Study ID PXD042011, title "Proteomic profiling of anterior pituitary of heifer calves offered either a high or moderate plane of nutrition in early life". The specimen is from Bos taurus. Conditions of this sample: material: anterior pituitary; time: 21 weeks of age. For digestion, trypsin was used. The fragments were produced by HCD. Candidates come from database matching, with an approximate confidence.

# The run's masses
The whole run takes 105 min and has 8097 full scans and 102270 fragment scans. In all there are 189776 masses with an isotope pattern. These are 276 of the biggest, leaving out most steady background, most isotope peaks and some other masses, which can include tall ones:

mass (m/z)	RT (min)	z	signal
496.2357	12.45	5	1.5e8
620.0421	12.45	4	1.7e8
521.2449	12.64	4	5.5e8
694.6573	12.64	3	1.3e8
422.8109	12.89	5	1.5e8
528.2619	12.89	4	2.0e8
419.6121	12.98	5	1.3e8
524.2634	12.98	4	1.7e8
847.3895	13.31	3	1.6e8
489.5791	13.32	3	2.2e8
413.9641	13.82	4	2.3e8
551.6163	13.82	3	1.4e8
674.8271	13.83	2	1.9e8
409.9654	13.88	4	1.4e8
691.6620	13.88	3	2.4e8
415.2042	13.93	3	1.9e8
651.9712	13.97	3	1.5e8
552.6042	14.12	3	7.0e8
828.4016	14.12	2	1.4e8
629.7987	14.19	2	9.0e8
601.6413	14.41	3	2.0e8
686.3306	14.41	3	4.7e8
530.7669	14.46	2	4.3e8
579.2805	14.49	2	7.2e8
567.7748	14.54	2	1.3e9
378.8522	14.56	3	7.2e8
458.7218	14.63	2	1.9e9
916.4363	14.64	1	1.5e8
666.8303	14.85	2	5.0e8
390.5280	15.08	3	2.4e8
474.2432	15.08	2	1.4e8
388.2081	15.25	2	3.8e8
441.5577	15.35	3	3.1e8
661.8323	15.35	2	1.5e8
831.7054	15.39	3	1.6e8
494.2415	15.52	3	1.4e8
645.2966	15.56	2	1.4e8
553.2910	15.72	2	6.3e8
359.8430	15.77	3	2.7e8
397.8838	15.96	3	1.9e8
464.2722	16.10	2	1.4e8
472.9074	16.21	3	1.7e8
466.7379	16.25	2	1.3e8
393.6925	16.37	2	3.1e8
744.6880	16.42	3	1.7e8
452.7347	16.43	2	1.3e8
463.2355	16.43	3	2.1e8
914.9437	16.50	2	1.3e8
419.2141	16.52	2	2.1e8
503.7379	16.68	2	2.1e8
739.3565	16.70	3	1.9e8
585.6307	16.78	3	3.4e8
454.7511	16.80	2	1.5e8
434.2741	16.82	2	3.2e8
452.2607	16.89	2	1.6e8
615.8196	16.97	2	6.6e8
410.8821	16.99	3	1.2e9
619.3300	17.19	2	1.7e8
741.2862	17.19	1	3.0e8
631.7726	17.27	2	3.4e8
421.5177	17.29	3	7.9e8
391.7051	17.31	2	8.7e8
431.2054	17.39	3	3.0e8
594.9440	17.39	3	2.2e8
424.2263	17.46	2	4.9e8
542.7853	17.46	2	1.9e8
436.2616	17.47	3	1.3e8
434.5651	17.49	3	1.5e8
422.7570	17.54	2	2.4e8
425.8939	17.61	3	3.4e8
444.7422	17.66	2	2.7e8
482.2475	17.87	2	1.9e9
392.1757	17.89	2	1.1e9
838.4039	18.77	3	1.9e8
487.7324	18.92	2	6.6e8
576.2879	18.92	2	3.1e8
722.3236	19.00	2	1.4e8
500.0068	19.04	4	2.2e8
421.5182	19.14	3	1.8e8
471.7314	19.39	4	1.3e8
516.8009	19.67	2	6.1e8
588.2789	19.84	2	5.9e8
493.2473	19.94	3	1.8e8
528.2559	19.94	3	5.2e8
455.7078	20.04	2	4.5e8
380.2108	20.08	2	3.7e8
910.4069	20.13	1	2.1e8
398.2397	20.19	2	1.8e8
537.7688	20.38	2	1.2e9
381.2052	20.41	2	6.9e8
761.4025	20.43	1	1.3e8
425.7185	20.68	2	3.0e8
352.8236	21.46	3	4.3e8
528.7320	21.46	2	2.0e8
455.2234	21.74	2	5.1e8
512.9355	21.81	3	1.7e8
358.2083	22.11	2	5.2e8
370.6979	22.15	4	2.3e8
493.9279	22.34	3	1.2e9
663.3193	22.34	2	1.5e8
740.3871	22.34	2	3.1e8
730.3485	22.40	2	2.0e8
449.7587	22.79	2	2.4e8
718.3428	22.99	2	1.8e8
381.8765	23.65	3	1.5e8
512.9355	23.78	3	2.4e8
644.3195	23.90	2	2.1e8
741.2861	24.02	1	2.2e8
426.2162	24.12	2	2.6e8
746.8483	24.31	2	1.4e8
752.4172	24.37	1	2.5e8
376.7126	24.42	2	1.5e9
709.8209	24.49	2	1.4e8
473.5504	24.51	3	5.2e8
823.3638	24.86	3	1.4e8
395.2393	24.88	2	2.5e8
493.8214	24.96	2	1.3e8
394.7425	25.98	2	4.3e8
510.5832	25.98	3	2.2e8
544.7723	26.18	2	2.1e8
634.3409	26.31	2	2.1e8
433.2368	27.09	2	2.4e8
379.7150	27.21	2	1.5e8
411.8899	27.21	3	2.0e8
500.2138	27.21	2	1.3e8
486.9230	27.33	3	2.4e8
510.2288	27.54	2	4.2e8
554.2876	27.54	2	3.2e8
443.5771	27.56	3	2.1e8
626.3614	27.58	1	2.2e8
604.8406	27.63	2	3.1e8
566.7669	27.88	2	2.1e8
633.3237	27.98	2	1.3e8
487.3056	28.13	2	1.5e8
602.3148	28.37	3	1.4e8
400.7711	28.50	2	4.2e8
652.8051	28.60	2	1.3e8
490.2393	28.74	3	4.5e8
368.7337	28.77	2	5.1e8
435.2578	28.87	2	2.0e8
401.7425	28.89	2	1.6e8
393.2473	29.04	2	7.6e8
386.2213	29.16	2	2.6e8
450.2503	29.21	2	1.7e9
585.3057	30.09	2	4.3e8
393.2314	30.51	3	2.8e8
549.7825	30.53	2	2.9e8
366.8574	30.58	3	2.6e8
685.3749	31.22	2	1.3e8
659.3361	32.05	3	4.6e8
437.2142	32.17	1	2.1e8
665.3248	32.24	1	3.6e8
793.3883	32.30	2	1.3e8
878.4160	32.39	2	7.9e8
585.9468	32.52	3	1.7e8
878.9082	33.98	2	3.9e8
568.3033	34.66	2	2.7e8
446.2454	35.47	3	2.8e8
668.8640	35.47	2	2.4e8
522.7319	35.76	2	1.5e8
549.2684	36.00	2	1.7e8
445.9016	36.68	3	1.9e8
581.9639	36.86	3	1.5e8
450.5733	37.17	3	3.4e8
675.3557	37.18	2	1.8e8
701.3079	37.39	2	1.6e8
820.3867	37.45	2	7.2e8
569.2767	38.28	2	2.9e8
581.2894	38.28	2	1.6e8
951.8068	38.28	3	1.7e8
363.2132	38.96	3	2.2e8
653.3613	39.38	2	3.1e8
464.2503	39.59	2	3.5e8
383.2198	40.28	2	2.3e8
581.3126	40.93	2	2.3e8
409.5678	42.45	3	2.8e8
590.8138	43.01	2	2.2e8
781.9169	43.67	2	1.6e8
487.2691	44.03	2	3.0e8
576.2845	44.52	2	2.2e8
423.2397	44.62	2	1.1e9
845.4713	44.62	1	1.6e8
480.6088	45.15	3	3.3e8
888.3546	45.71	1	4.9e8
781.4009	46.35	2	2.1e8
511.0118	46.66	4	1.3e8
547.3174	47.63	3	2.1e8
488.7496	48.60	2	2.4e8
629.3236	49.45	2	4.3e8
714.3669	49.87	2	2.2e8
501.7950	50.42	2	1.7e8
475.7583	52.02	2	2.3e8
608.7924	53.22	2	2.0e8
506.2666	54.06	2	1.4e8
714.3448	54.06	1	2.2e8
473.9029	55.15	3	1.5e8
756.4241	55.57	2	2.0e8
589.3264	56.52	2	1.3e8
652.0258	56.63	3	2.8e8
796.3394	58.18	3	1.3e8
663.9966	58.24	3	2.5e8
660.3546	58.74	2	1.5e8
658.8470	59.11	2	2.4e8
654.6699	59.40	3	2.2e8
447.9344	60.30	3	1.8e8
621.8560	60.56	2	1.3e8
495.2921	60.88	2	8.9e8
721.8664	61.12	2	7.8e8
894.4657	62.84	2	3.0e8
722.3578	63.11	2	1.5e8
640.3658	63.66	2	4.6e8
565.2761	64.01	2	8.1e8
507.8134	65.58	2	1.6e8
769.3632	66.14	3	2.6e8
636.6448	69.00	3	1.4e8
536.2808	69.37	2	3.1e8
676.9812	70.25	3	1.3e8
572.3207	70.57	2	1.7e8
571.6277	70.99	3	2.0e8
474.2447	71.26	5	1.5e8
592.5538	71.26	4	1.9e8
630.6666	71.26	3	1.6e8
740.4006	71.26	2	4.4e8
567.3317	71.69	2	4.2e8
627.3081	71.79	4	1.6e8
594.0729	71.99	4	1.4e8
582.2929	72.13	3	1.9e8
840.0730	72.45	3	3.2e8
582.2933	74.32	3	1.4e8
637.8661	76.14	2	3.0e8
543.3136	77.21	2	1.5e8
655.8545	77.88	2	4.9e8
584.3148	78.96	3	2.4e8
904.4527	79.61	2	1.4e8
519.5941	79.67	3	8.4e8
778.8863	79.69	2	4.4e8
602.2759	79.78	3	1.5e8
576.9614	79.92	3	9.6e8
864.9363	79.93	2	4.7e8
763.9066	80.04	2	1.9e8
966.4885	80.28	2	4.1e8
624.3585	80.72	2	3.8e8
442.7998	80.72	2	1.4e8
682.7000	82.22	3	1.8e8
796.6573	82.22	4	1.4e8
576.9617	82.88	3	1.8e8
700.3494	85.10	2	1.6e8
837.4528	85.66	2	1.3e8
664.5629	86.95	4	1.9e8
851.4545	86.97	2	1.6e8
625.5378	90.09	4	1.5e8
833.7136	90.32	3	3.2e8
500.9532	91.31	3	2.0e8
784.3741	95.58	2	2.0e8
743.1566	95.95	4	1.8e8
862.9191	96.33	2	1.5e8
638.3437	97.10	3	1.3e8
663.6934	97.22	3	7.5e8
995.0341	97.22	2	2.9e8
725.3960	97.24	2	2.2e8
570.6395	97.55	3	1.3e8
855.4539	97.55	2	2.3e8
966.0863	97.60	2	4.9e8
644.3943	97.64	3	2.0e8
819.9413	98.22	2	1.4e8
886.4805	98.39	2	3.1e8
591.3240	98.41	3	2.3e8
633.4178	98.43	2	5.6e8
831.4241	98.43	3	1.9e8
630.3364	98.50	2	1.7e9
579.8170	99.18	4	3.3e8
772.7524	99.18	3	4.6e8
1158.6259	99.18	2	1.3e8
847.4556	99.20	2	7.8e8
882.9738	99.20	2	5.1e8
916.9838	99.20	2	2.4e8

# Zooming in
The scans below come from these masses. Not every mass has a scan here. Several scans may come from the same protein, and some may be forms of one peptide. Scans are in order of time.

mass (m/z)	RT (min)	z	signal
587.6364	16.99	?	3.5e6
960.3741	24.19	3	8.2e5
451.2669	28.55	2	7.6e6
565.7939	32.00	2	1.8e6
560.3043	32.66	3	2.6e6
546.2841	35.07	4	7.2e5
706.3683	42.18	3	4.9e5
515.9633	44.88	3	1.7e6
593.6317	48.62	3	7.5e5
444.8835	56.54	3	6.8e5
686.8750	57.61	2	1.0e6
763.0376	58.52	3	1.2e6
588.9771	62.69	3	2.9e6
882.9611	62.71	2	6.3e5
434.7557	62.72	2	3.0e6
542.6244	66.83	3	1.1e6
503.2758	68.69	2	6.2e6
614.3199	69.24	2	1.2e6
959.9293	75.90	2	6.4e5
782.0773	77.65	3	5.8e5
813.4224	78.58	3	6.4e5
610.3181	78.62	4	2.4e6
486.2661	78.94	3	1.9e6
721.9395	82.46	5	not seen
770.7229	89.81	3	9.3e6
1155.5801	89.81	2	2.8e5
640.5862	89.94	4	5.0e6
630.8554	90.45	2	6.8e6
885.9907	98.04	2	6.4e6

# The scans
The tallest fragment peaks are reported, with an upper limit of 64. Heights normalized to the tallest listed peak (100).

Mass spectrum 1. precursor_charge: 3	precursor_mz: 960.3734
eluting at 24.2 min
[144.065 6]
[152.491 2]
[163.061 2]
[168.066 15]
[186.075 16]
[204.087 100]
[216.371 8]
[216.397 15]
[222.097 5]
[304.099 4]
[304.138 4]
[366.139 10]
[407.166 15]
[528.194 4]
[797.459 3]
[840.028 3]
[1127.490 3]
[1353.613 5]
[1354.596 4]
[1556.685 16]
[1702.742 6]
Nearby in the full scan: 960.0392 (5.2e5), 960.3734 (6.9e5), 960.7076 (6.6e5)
Explained peaks: no assignments
Suggested sequence: unassigned

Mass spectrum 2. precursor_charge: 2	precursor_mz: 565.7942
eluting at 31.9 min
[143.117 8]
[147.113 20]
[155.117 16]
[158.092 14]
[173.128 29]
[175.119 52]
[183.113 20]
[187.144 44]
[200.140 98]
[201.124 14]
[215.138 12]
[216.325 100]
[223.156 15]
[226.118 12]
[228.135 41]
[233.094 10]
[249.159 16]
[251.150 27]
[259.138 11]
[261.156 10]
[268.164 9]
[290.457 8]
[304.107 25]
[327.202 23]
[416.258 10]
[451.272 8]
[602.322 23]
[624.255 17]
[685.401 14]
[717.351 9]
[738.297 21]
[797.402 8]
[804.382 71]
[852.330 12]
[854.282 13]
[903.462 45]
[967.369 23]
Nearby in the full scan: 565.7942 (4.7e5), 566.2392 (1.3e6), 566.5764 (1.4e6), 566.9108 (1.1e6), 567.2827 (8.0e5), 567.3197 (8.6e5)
Explained peaks: 175.119 is y1 +R; 416.258 is y3 +IQ; 602.322 is y5 +AD; 717.351 is y6 +D; 804.382 is y7 +S; 903.462 is y8 +V; 228.135 is b2 +NL; 327.202 is b3 +V; 158.092 is y1-NH3; 200.140 is a2
Suggested sequence: NLVSDADIQR - 99%

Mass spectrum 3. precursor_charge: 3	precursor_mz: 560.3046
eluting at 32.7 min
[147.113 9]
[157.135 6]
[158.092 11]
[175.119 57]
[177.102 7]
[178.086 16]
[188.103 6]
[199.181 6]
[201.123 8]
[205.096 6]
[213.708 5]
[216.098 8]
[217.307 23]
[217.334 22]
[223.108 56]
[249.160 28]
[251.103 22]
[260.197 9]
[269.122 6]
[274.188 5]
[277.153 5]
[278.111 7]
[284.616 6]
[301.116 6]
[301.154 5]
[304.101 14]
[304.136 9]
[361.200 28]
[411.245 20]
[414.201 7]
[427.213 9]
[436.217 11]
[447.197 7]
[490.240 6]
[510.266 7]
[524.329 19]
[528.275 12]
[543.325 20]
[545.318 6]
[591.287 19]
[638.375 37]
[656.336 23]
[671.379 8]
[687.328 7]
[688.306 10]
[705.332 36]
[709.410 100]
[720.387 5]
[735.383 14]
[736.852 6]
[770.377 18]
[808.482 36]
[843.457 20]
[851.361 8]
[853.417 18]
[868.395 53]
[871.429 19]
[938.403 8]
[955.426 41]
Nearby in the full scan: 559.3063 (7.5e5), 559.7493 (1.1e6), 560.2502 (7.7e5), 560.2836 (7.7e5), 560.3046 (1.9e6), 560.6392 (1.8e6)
Explained peaks: 175.119 is y1 +R; 274.188 is y2 +V; 411.245 is y3 +H; 524.329 is y4 +L; 638.375 is y5 +N; 709.410 is y6 +A; 808.482 is y7 +V; 528.275 is b4; 656.336 is b5 +Q; 770.377 is b6 +N; 871.429 is b7 +T; 436.217 is b7++; 158.092 is y1-NH3; 269.122 is b2-NH3; 510.266 is b4-H2O; 853.417 is b7-H2O; 427.213 is b7-H2O++; 188.103 is int NT-CO; 201.123 is int TV; 216.098 is int NT
Suggested sequence: ERELQNTVANLHVR - 99%
Probably mixed in: YSYNTEWR (2+, m/z 559.75): 251.103 is b2; 361.200 is y2; 490.240 is y3; 591.287 is y4; 705.332 is y5; 868.395 is y6; 955.426 is y7

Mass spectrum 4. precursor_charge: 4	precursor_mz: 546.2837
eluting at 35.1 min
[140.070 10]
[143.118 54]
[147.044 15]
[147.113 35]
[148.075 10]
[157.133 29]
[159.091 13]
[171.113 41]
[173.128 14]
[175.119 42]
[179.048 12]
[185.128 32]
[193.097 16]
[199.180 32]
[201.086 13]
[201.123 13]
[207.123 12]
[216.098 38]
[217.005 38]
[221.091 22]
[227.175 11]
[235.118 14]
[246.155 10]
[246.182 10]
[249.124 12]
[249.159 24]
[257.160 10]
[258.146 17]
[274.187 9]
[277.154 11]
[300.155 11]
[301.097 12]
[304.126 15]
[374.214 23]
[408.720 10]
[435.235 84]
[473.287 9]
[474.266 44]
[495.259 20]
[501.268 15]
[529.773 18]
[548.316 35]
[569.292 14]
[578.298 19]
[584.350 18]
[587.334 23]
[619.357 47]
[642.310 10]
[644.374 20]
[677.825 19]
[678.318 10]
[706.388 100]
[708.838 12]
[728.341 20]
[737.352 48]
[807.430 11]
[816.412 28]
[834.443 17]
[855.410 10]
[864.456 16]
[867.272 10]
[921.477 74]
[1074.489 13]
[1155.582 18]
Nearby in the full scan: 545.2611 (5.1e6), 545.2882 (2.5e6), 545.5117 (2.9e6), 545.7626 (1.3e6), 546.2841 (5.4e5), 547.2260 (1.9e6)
Explained peaks: 175.119 is y1 +R; 246.155 is y2 +A; 374.214 is y3 +Q; 473.287 is y4 +V; 587.334 is y5 +N; 706.388 is y12++; 807.430 is y14++ +SD; 864.456 is y16++ +GG; 569.292 is b6; 642.310 is b12++; 677.825 is b13++ +A; 855.410 is b16++ +LQN
Suggested sequence: FAVHGGSDRENLALQNVQAR - 99%
Probably mixed in: GLSQSALPYR (2+, m/z 546.30): 171.113 is b2; 258.146 is b3; 435.235 is y3; 548.316 is y4; 619.357 is y5; 834.443 is y7; 921.477 is y8

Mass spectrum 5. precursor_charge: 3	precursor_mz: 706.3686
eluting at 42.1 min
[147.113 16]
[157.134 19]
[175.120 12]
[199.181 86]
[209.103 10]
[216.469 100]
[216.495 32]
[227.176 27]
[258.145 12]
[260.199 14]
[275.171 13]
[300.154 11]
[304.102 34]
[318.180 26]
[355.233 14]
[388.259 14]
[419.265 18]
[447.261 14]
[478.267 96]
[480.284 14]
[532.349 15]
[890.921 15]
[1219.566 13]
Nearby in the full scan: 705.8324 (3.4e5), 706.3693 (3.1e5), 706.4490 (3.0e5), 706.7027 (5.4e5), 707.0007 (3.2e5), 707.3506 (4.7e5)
Explained peaks: 147.113 is y1 +K; 275.171 is y2 +Q; 388.259 is y3 +I; 1219.566 is y11; 227.176 is b2 +LI; 355.233 is b3 +Q; 478.267 is b9++; 258.145 is y2-NH3; 199.181 is a2
Suggested sequence: LIQAC(cam)ALKGDTESVQDIQK - 90%

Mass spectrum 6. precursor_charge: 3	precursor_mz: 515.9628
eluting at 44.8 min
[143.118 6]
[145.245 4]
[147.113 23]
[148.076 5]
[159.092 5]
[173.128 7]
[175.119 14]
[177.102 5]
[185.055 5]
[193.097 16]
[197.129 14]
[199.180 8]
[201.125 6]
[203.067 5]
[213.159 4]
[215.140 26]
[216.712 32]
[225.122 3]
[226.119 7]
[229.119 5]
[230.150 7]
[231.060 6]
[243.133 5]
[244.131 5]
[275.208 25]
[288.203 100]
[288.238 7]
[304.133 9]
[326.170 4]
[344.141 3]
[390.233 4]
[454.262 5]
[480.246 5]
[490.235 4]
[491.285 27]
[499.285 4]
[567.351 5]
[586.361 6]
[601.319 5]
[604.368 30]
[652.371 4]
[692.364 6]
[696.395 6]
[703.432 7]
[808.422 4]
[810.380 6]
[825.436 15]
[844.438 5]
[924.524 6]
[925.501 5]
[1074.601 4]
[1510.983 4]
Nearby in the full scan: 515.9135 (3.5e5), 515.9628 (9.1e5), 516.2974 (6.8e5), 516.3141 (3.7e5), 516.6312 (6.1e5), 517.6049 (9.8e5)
Explained peaks: 147.113 is y1 +K; 275.208 is y2 +K; 390.233 is y3 +D; 491.285 is y4 +T; 604.368 is y5 +L; 703.432 is y6 +V; 1074.601 is y9 +LEE; 652.371 is y11++ +TK; 243.133 is b2 +EI; 586.361 is y5-H2O; 225.122 is b2-H2O; 326.170 is b3-H2O; 454.262 is b4-H2O; 567.351 is b5-H2O; 696.395 is b6-H2O; 825.436 is b7-H2O; 215.140 is a2
Suggested sequence: EITKLEEVLTDKK - 99%

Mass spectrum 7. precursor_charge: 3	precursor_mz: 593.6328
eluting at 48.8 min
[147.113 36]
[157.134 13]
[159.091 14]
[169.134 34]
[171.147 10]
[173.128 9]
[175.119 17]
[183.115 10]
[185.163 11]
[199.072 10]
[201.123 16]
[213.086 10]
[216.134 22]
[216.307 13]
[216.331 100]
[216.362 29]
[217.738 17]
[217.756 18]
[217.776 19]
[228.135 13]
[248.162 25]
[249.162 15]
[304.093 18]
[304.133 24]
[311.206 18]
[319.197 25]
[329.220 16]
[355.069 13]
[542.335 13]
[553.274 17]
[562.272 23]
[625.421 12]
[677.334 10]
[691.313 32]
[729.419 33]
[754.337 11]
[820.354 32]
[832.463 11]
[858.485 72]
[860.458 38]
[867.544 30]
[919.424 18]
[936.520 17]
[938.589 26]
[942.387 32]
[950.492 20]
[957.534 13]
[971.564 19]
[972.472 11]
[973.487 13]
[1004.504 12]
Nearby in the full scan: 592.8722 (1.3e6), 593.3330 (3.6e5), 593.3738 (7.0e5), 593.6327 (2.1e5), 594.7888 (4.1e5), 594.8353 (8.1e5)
Explained peaks: 175.119 is y1 +R; 562.272 is y4 +WNS; 691.313 is y5 +E; 820.354 is y6 +E; 919.424 is y7 +V; 553.274 is b5; 860.458 is b8 +PPI; 832.463 is a8; 159.091 is imm. W
Suggested sequence: RPPDSPPIVEEWNSR - 90%

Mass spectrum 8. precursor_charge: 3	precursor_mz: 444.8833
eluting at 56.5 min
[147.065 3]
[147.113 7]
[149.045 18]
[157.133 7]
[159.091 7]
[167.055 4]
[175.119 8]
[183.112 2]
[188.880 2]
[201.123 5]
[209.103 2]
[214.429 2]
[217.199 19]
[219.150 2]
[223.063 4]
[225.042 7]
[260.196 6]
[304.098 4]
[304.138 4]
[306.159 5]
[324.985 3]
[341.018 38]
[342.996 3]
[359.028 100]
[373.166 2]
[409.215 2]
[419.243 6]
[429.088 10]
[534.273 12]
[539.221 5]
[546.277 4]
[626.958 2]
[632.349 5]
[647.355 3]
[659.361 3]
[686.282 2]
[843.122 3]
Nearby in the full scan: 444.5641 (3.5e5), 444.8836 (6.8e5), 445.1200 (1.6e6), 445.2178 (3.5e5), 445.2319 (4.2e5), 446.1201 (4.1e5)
Explained peaks: 175.119 is y1 +R; 306.159 is y2 +M; 419.243 is y3 +I; 534.273 is y4 +D; 647.355 is y5 +L; 539.221 is b5; 686.282 is b6 +F
Suggested sequence: NSHAEFLDIMR - 90%

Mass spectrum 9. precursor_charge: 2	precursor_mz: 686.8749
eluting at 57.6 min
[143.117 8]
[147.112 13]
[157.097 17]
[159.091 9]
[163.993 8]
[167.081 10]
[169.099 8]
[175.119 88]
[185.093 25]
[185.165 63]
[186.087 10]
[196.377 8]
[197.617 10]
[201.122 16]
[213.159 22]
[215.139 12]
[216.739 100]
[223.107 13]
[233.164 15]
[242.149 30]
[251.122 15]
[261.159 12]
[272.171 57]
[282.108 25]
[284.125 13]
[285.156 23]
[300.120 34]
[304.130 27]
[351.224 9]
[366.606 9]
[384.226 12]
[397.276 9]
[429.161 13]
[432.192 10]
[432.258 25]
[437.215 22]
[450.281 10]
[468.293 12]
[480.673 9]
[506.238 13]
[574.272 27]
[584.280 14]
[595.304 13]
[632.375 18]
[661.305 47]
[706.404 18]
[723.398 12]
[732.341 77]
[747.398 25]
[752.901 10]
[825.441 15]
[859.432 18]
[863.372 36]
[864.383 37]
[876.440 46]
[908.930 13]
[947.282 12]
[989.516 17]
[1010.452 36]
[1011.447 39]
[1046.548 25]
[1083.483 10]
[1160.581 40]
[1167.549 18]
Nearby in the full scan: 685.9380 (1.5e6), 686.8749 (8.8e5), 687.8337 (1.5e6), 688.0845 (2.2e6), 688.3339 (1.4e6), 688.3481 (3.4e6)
Explained peaks: 175.119 is y1 +R; 432.258 is y4 +GLS; 632.375 is y6 +SI; 747.398 is y7 +D; 876.440 is y8 +E; 989.516 is y9 +L; 1046.548 is y10 +G; 1160.581 is y11 +N; 213.159 is b2 +LV; 384.226 is b4 +NG; 859.432 is y8-NH3; 185.165 is a2; 285.156 is int NGL
Suggested sequence: LVNGLEDSIGLSR - 99%

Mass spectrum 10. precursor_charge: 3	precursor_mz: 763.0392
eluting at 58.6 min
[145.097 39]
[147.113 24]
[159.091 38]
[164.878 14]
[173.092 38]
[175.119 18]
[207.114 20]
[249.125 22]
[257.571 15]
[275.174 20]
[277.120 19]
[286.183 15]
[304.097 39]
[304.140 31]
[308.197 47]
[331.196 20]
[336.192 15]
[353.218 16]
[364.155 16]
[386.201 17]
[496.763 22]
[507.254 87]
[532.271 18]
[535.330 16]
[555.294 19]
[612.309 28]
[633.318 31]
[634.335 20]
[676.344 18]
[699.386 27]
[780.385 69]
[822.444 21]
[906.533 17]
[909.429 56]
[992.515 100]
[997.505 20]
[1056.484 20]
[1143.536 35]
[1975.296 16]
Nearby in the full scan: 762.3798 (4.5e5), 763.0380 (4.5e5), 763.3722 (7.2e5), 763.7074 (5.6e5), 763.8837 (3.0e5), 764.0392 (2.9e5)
Explained peaks: 147.113 is y1 +K; 275.174 is y2 +Q; 532.271 is y4 +EQ; 633.318 is y5 +T; 780.385 is y6 +F; 909.429 is y7 +E; 1056.484 is y8 +F; 1143.536 is y9 +S; 173.092 is b2 +TA; 699.386 is b6; 997.505 is b10; 386.201 is y3-NH3; 145.097 is a2
Suggested sequence: TALQREPGSGFSFEFTEQQK - 99%

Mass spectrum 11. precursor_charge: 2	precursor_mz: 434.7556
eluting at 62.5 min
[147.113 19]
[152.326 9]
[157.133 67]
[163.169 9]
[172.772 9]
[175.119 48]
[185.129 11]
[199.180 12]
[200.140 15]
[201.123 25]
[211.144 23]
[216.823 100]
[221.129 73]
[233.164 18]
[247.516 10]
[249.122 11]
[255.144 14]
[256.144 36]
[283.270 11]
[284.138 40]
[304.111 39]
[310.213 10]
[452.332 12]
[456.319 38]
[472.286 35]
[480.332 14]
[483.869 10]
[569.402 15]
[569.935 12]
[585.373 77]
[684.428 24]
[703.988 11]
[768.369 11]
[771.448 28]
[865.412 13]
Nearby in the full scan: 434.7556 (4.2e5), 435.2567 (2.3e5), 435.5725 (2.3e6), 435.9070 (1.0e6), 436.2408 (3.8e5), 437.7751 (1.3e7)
Explained peaks: no assignments
Suggested sequence: no confident match

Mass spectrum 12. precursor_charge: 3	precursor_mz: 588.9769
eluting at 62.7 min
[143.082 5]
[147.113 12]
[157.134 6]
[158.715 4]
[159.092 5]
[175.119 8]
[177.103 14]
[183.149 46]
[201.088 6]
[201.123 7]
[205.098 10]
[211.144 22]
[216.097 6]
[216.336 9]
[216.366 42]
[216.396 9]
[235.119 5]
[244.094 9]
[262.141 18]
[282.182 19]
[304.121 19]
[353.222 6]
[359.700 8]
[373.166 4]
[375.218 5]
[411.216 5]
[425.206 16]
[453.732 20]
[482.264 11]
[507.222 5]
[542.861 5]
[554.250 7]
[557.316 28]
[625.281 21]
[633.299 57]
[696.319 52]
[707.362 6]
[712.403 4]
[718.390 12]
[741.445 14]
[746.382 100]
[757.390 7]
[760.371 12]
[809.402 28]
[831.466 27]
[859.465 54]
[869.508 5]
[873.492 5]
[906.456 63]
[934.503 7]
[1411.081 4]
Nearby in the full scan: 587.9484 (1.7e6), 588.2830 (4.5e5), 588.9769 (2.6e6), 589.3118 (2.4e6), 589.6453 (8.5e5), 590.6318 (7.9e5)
Explained peaks: 147.113 is y1 +K; 262.141 is y2 +D; 425.206 is y3 +Y; 554.250 is y4 +E; 625.281 is y5 +A; 696.319 is y6 +A; 809.402 is y7 +L; 906.456 is y8 +P; 453.732 is y8++; 375.218 is b3 +FAR; 633.299 is b5 +EE; 746.382 is b6 +I; 859.465 is b7 +I; 718.390 is a6; 831.466 is a7; 143.082 is int AA; 183.149 is int IP-CO; 201.088 is int AE; 211.144 is int IP; 282.182 is int PLA; 482.264 is int PLAAE
Suggested sequence: FAREEIIPLAAEYDK - 99%

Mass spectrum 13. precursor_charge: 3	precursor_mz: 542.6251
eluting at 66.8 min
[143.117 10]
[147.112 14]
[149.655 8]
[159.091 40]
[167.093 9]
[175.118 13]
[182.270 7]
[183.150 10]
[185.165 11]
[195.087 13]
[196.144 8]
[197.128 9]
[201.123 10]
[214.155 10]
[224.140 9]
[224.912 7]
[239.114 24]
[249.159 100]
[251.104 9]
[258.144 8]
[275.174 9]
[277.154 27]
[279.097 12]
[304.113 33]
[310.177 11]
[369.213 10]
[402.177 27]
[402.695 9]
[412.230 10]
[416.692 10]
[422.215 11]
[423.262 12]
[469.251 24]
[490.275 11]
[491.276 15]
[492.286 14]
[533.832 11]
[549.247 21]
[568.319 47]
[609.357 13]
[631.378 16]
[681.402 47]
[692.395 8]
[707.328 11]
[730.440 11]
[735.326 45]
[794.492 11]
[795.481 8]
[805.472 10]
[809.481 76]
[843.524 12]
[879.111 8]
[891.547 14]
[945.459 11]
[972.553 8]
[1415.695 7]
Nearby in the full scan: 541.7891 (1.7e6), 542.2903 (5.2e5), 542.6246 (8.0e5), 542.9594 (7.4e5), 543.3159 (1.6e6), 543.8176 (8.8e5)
Explained peaks: 147.112 is y1 +K; 275.174 is y2 +Q; 412.230 is y3 +H; 469.251 is y4 +G; 568.319 is y5 +V; 681.402 is y6 +L; 794.492 is y7 +L; 891.547 is y8 +P; 239.114 is b2 +TH; 402.177 is b3 +Y; 549.247 is b4 +F; 735.326 is b5 +W; 416.692 is b6++ +P; 945.459 is b7 +L; 258.144 is y2-NH3; 707.328 is a5; 422.215 is int VGHQ; 159.091 is imm. W
Suggested sequence: THYFWPLLVGHQK - 99%

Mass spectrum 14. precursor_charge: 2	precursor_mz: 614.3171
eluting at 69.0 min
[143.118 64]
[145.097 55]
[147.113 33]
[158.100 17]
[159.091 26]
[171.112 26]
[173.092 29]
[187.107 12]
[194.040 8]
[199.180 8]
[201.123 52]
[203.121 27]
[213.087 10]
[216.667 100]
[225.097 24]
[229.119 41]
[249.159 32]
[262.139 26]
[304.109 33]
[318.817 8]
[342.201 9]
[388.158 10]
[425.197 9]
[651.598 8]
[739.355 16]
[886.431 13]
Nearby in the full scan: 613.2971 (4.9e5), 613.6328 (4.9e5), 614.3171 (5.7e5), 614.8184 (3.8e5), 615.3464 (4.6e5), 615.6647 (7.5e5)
Explained peaks: 147.113 is y1 +K; 262.139 is y2 +D; 425.197 is y3 +Y; 739.355 is y6 +SQV; 886.431 is y7 +F; 229.119 is b2 +DL; 342.201 is b3 +L; 201.123 is a2
Suggested sequence: DLLFSQVYDK - 99%

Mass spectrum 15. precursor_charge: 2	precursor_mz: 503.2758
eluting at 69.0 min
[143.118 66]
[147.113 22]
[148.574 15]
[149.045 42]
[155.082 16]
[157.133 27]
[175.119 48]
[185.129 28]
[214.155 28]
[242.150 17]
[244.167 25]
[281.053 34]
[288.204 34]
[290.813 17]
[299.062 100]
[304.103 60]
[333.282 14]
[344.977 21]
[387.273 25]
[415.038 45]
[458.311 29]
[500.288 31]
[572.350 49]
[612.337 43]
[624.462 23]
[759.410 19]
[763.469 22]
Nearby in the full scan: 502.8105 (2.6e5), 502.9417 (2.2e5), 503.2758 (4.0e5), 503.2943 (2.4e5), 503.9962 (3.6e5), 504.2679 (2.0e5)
Explained peaks: no assignments
Suggested sequence: no confident match

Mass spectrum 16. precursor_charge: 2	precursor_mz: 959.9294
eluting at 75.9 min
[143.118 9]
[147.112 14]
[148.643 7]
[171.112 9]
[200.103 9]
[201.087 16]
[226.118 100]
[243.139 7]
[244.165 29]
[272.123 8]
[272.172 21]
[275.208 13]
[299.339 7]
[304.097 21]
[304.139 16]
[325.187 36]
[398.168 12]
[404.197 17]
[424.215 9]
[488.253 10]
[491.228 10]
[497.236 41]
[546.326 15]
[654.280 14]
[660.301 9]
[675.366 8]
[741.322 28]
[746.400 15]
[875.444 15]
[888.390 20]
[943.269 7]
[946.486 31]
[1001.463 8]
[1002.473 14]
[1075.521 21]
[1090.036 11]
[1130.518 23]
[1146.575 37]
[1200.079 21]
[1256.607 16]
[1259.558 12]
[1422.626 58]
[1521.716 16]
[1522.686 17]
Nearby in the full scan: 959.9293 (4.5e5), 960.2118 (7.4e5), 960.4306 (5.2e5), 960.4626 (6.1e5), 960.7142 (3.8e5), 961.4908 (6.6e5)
Explained peaks: 147.112 is y1 +K; 244.165 is y2 +P; 404.197 is y3 +C(cam); 491.228 is y4 +S; 741.322 is y6 +SY; 888.390 is y7 +F; 1001.463 is y8 +L; 1130.518 is y9 +E; 1259.558 is y10 +E; 1422.626 is y11 +Y; 398.168 is b4; 497.236 is b5 +V; 660.301 is b6 +Y; 325.187 is int PQV; 488.253 is int PQVY
Suggested sequence: GDPQVYEELFSYSC(cam)PK - 99%

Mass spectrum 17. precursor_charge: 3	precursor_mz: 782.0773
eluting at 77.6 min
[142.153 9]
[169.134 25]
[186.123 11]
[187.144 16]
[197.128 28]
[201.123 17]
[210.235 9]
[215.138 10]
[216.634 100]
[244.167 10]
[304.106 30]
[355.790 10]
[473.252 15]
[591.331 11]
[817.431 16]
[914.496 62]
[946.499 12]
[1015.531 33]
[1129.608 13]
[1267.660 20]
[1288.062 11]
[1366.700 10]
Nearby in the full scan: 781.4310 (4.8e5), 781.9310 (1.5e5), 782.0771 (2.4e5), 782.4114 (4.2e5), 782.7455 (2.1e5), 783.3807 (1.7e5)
Explained peaks: 817.431 is y7; 914.496 is y8 +P; 1015.531 is y9 +T; 186.123 is b2 +GK; 473.252 is b4 +WT
Suggested sequence: GKWTPSPVDFTITPDTLQNVK - 90%

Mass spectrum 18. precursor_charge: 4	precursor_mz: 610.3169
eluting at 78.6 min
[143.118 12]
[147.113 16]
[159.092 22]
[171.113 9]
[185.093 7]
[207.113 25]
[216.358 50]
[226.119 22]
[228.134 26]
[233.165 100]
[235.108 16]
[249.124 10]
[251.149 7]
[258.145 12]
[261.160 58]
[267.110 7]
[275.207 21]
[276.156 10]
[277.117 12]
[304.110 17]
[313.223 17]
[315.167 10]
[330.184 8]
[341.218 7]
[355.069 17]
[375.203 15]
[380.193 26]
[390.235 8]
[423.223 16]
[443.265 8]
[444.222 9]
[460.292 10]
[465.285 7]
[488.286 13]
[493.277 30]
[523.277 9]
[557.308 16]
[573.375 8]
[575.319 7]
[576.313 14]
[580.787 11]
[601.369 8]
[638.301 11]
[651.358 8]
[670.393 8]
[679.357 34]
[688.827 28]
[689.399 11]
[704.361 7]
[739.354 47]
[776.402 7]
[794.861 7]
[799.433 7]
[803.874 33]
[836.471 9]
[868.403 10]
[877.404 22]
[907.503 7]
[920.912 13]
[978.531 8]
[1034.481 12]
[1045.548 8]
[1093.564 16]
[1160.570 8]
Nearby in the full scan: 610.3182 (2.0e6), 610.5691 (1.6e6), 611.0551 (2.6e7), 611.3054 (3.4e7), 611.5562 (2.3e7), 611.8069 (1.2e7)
Explained peaks: 147.113 is y1 +K; 275.207 is y2 +K; 390.235 is y3 +D; 576.313 is y4 +W; 689.399 is y5 +L; 836.471 is y6 +F; 907.503 is y7 +A; 978.531 is y8 +A; 1093.564 is y9 +D; 380.193 is b3 +IEH; 493.277 is b4 +L; 679.357 is b5 +W; 776.402 is b6 +P; 444.222 is b7-NH3++; 465.285 is a4; 651.358 is a5; 159.092 is imm. W
Suggested sequence: IEHLWPQGPSTVDAAFLWDKK - 99%

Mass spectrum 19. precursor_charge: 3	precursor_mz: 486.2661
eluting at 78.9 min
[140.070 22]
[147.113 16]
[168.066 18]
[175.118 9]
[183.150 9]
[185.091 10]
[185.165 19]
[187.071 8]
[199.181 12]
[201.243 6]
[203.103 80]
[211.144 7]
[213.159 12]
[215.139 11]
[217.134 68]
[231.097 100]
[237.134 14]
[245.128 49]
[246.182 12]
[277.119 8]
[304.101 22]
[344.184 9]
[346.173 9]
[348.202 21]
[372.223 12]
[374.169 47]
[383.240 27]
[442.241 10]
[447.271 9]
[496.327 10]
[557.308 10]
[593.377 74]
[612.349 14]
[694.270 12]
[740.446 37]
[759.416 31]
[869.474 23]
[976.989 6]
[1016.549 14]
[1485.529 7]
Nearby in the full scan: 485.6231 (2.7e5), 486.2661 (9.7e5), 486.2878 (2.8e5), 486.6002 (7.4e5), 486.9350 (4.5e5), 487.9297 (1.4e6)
Explained peaks: 147.113 is y1 +K; 246.182 is y2 +V; 383.240 is y3 +H; 496.327 is y4 +L; 593.377 is y5 +P; 740.446 is y6 +F; 1016.549 is y8 +FE; 557.308 is y9++ +P; 231.097 is b2 +TE; 344.184 is b3 +I; 203.103 is a2; 183.150 is int IP-CO; 211.144 is int IP; 217.134 is int PF-CO; 237.134 is int HV; 245.128 is int PF; 277.119 is int FE; 348.202 is int PLH; 374.169 is int PFE; 447.271 is int PLHV
Suggested sequence: TEIPFEFPLHVK - 99%

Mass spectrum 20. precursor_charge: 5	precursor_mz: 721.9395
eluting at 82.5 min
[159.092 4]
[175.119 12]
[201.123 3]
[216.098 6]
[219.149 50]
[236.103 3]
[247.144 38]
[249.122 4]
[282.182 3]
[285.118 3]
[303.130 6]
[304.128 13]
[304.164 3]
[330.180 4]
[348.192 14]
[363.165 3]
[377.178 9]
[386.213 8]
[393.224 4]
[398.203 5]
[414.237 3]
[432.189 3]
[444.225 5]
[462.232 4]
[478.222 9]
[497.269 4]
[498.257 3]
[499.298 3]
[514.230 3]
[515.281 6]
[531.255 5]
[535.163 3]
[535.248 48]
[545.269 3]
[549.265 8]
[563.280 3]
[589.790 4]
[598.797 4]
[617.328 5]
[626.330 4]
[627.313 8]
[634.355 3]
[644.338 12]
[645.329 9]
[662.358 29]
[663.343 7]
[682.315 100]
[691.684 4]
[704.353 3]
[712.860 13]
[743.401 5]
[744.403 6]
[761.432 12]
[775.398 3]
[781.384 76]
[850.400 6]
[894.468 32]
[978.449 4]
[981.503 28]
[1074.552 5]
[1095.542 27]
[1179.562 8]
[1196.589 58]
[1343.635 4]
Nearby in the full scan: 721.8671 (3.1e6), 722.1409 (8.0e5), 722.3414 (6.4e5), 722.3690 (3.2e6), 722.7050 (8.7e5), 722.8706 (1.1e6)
Explained peaks: 175.119 is y1 +R; 386.213 is y3 +PN; 499.298 is y4 +I; 662.358 is y5 +Y; 761.432 is y6 +V; 645.329 is y5-NH3; 744.403 is y6-NH3
Suggested sequence: RLDHNTEFFSEPFEHNNC(cam)PC(cam)SLLVYIPNR - 60%
Probably mixed in: VFTNSLVFGTSDR (2+, m/z 721.87): 247.144 is b2; 348.192 is b3; 377.178 is y3; 462.232 is b4; 478.222 is y4; 535.248 is y5; 549.265 is b5; 682.315 is y6; 781.384 is y7; 894.468 is y8; 981.503 is y9; 1095.542 is y10; 1196.589 is y11

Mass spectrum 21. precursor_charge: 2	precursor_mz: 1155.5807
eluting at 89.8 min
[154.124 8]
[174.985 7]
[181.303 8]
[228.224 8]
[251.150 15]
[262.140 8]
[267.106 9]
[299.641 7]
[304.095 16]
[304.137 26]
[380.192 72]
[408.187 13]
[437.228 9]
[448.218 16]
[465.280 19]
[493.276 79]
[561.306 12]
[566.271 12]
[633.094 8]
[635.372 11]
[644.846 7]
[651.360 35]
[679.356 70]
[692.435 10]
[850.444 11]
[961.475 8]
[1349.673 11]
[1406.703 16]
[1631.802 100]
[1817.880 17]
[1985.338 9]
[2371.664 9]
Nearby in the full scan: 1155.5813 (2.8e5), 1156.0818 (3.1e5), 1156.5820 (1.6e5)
Relative to scan 18, this peptide measures about 128.09 Da lighter. Shared peaks include scan 18's b3, b4 and b5. Moved by the same mass: scan 18's y3 to 262.140 (y2 here), y4 to 448.218 (y3 here), y5 to 561.306 (y4 here), y8 to 850.444 (y7 here).
Explained peaks: 262.140 is y2 +DK; 448.218 is y3 +W; 561.306 is y4 +L; 850.444 is y7 +AAF; 1349.673 is y12; 1406.703 is y13 +G; 1631.802 is y15 +PQ; 1817.880 is y16 +W; 380.192 is b3 +IEH; 493.276 is b4 +L; 679.356 is b5 +W; 465.280 is a4; 651.360 is a5; 251.150 is int HL; 437.228 is int HLW; 566.271 is int EHLW
Suggested sequence: IEHLWPQGPSTVDAAFLWDK - 90%

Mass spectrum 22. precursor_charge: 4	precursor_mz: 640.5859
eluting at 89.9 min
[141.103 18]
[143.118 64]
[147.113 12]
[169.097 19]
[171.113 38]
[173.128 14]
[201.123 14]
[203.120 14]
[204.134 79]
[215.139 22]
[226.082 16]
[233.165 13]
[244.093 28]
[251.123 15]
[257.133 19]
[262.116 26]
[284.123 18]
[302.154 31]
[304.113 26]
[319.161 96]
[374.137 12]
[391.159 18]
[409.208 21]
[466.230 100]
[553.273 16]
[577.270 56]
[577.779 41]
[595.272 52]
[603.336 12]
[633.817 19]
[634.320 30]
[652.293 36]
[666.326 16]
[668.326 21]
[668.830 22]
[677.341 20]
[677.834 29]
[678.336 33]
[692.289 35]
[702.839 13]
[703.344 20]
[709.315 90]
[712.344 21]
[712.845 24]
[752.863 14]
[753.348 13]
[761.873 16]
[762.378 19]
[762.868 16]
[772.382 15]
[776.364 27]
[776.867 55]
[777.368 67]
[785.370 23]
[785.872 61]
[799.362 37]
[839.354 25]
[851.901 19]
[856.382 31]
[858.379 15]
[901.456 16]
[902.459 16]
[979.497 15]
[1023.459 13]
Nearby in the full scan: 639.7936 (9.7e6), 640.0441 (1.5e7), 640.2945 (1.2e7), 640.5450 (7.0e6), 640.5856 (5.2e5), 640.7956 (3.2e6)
Explained peaks: 147.113 is y1 +K; 666.326 is y6; 979.497 is y9 +DVV; 603.336 is y11++ +LL; 577.779 is b11++; 677.834 is b13++ +TV; 1023.459 is b10-H2O; 668.830 is b13-H2O++; 215.139 is a2; 678.336 is b13++ M+1
Suggested sequence: ELVDTAHSMGITVLLDVVHSHASK - 60%

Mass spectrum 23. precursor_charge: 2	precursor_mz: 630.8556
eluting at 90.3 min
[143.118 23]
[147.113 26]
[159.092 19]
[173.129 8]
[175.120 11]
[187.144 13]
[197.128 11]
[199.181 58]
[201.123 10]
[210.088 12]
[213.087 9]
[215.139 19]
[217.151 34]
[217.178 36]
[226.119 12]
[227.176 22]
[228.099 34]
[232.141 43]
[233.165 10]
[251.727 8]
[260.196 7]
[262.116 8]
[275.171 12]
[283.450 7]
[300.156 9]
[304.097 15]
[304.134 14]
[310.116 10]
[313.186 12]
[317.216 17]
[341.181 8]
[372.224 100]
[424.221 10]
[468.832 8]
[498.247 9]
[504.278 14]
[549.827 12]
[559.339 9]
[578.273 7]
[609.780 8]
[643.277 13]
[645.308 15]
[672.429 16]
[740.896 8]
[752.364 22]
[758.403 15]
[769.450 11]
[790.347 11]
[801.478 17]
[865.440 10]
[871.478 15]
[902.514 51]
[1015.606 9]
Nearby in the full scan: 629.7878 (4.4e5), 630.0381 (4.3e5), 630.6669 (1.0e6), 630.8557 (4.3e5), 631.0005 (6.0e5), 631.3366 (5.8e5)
Explained peaks: 147.113 is y1 +K; 260.196 is y2 +L; 317.216 is y3 +G; 559.339 is y5 +LE; 672.429 is y6 +I; 801.478 is y7 +E; 902.514 is y8 +T; 1015.606 is y9 +L; 549.827 is y10-H2O++; 228.099 is b3-H2O; 341.181 is b4-H2O; 300.156 is int LEG
Suggested sequence: GSTLTEILEGLK - 99%

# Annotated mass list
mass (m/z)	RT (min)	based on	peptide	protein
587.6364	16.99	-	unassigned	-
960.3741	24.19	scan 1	unassigned	-
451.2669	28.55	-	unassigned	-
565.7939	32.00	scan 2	NLVSDADIQR	PHYH
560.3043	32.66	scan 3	ERELQNTVANLHVR	SCAMP2
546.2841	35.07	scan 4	FAVHGGSDRENLALQNVQAR	NADSYN1
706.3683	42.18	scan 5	LIQAC(cam)ALKGDTESVQDIQK	LRPPRC
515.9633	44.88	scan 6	EITKLEEVLTDKK	Glutathione-dependent dehydroascorbate reductase (E1BJ08)
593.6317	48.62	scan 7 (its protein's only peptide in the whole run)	RPPDSPPIVEEWNSR	RAMAC (rests on one peptide)
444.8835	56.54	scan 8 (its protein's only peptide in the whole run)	NSHAEFLDIMR	TATDN1 (rests on one peptide)
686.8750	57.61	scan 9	LVNGLEDSIGLSR	LRPPRC
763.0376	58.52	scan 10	TALQREPGSGFSFEFTEQQK	ACADM
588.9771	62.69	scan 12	FAREEIIPLAAEYDK	ACADM
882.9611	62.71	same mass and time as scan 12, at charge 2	FAREEIIPLAAEYDK	ACADM
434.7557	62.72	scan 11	unassigned	-
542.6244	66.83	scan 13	THYFWPLLVGHQK	LRPPRC
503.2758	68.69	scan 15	unassigned	-
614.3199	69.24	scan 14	DLLFSQVYDK	VPS8
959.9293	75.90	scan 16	GDPQVYEELFSYSC(cam)PK	EIF3L
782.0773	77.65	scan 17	GKWTPSPVDFTITPDTLQNVK	VPS26C
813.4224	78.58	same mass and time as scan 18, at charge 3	IEHLWPQGPSTVDAAFLWDKK	HPX
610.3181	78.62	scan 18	IEHLWPQGPSTVDAAFLWDKK	HPX
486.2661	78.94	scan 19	TEIPFEFPLHVK	VPS26C
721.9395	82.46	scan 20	RLDHNTEFFSEPFEHNNC(cam)PC(cam)SLLVYIPNR (uncertain)	GBE1, if the peptide is right
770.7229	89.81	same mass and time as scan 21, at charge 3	IEHLWPQGPSTVDAAFLWDK	HPX
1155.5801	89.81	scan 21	IEHLWPQGPSTVDAAFLWDK	HPX
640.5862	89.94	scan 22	ELVDTAHSMGITVLLDVVHSHASK (uncertain)	GBE1, if the peptide is right
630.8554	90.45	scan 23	GSTLTEILEGLK	SERPINA3-1 (or a close relative)
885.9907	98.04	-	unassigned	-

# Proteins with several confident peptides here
- Scans 5, 9 and 13: 3 peptides of Leucine-rich PPR motif-containing protein, mitochondrial (LRPPRC, A0AAA9SR44). These scans cover residues 440-452 and 1155-1186 of its 1404 residues.
- Scans 10 and 12: 2 peptides of Medium-chain specific acyl-CoA dehydrogenase, mitochondrial (ACADM, Q3SZB4). These scans cover residues 27-46 and 55-69 of its 421 residues.
- Scans 17 and 19: 2 peptides of Vacuolar protein sorting-associated protein 26C (VPS26C, A0AAA9TER0). These scans cover residues 89-100 and 148-168 of its 316 residues.
- Scans 18 and 21: 2 peptides of Hemopexin (HPX, Q3SZV7). These scans cover residues 290-310 of its 459 residues.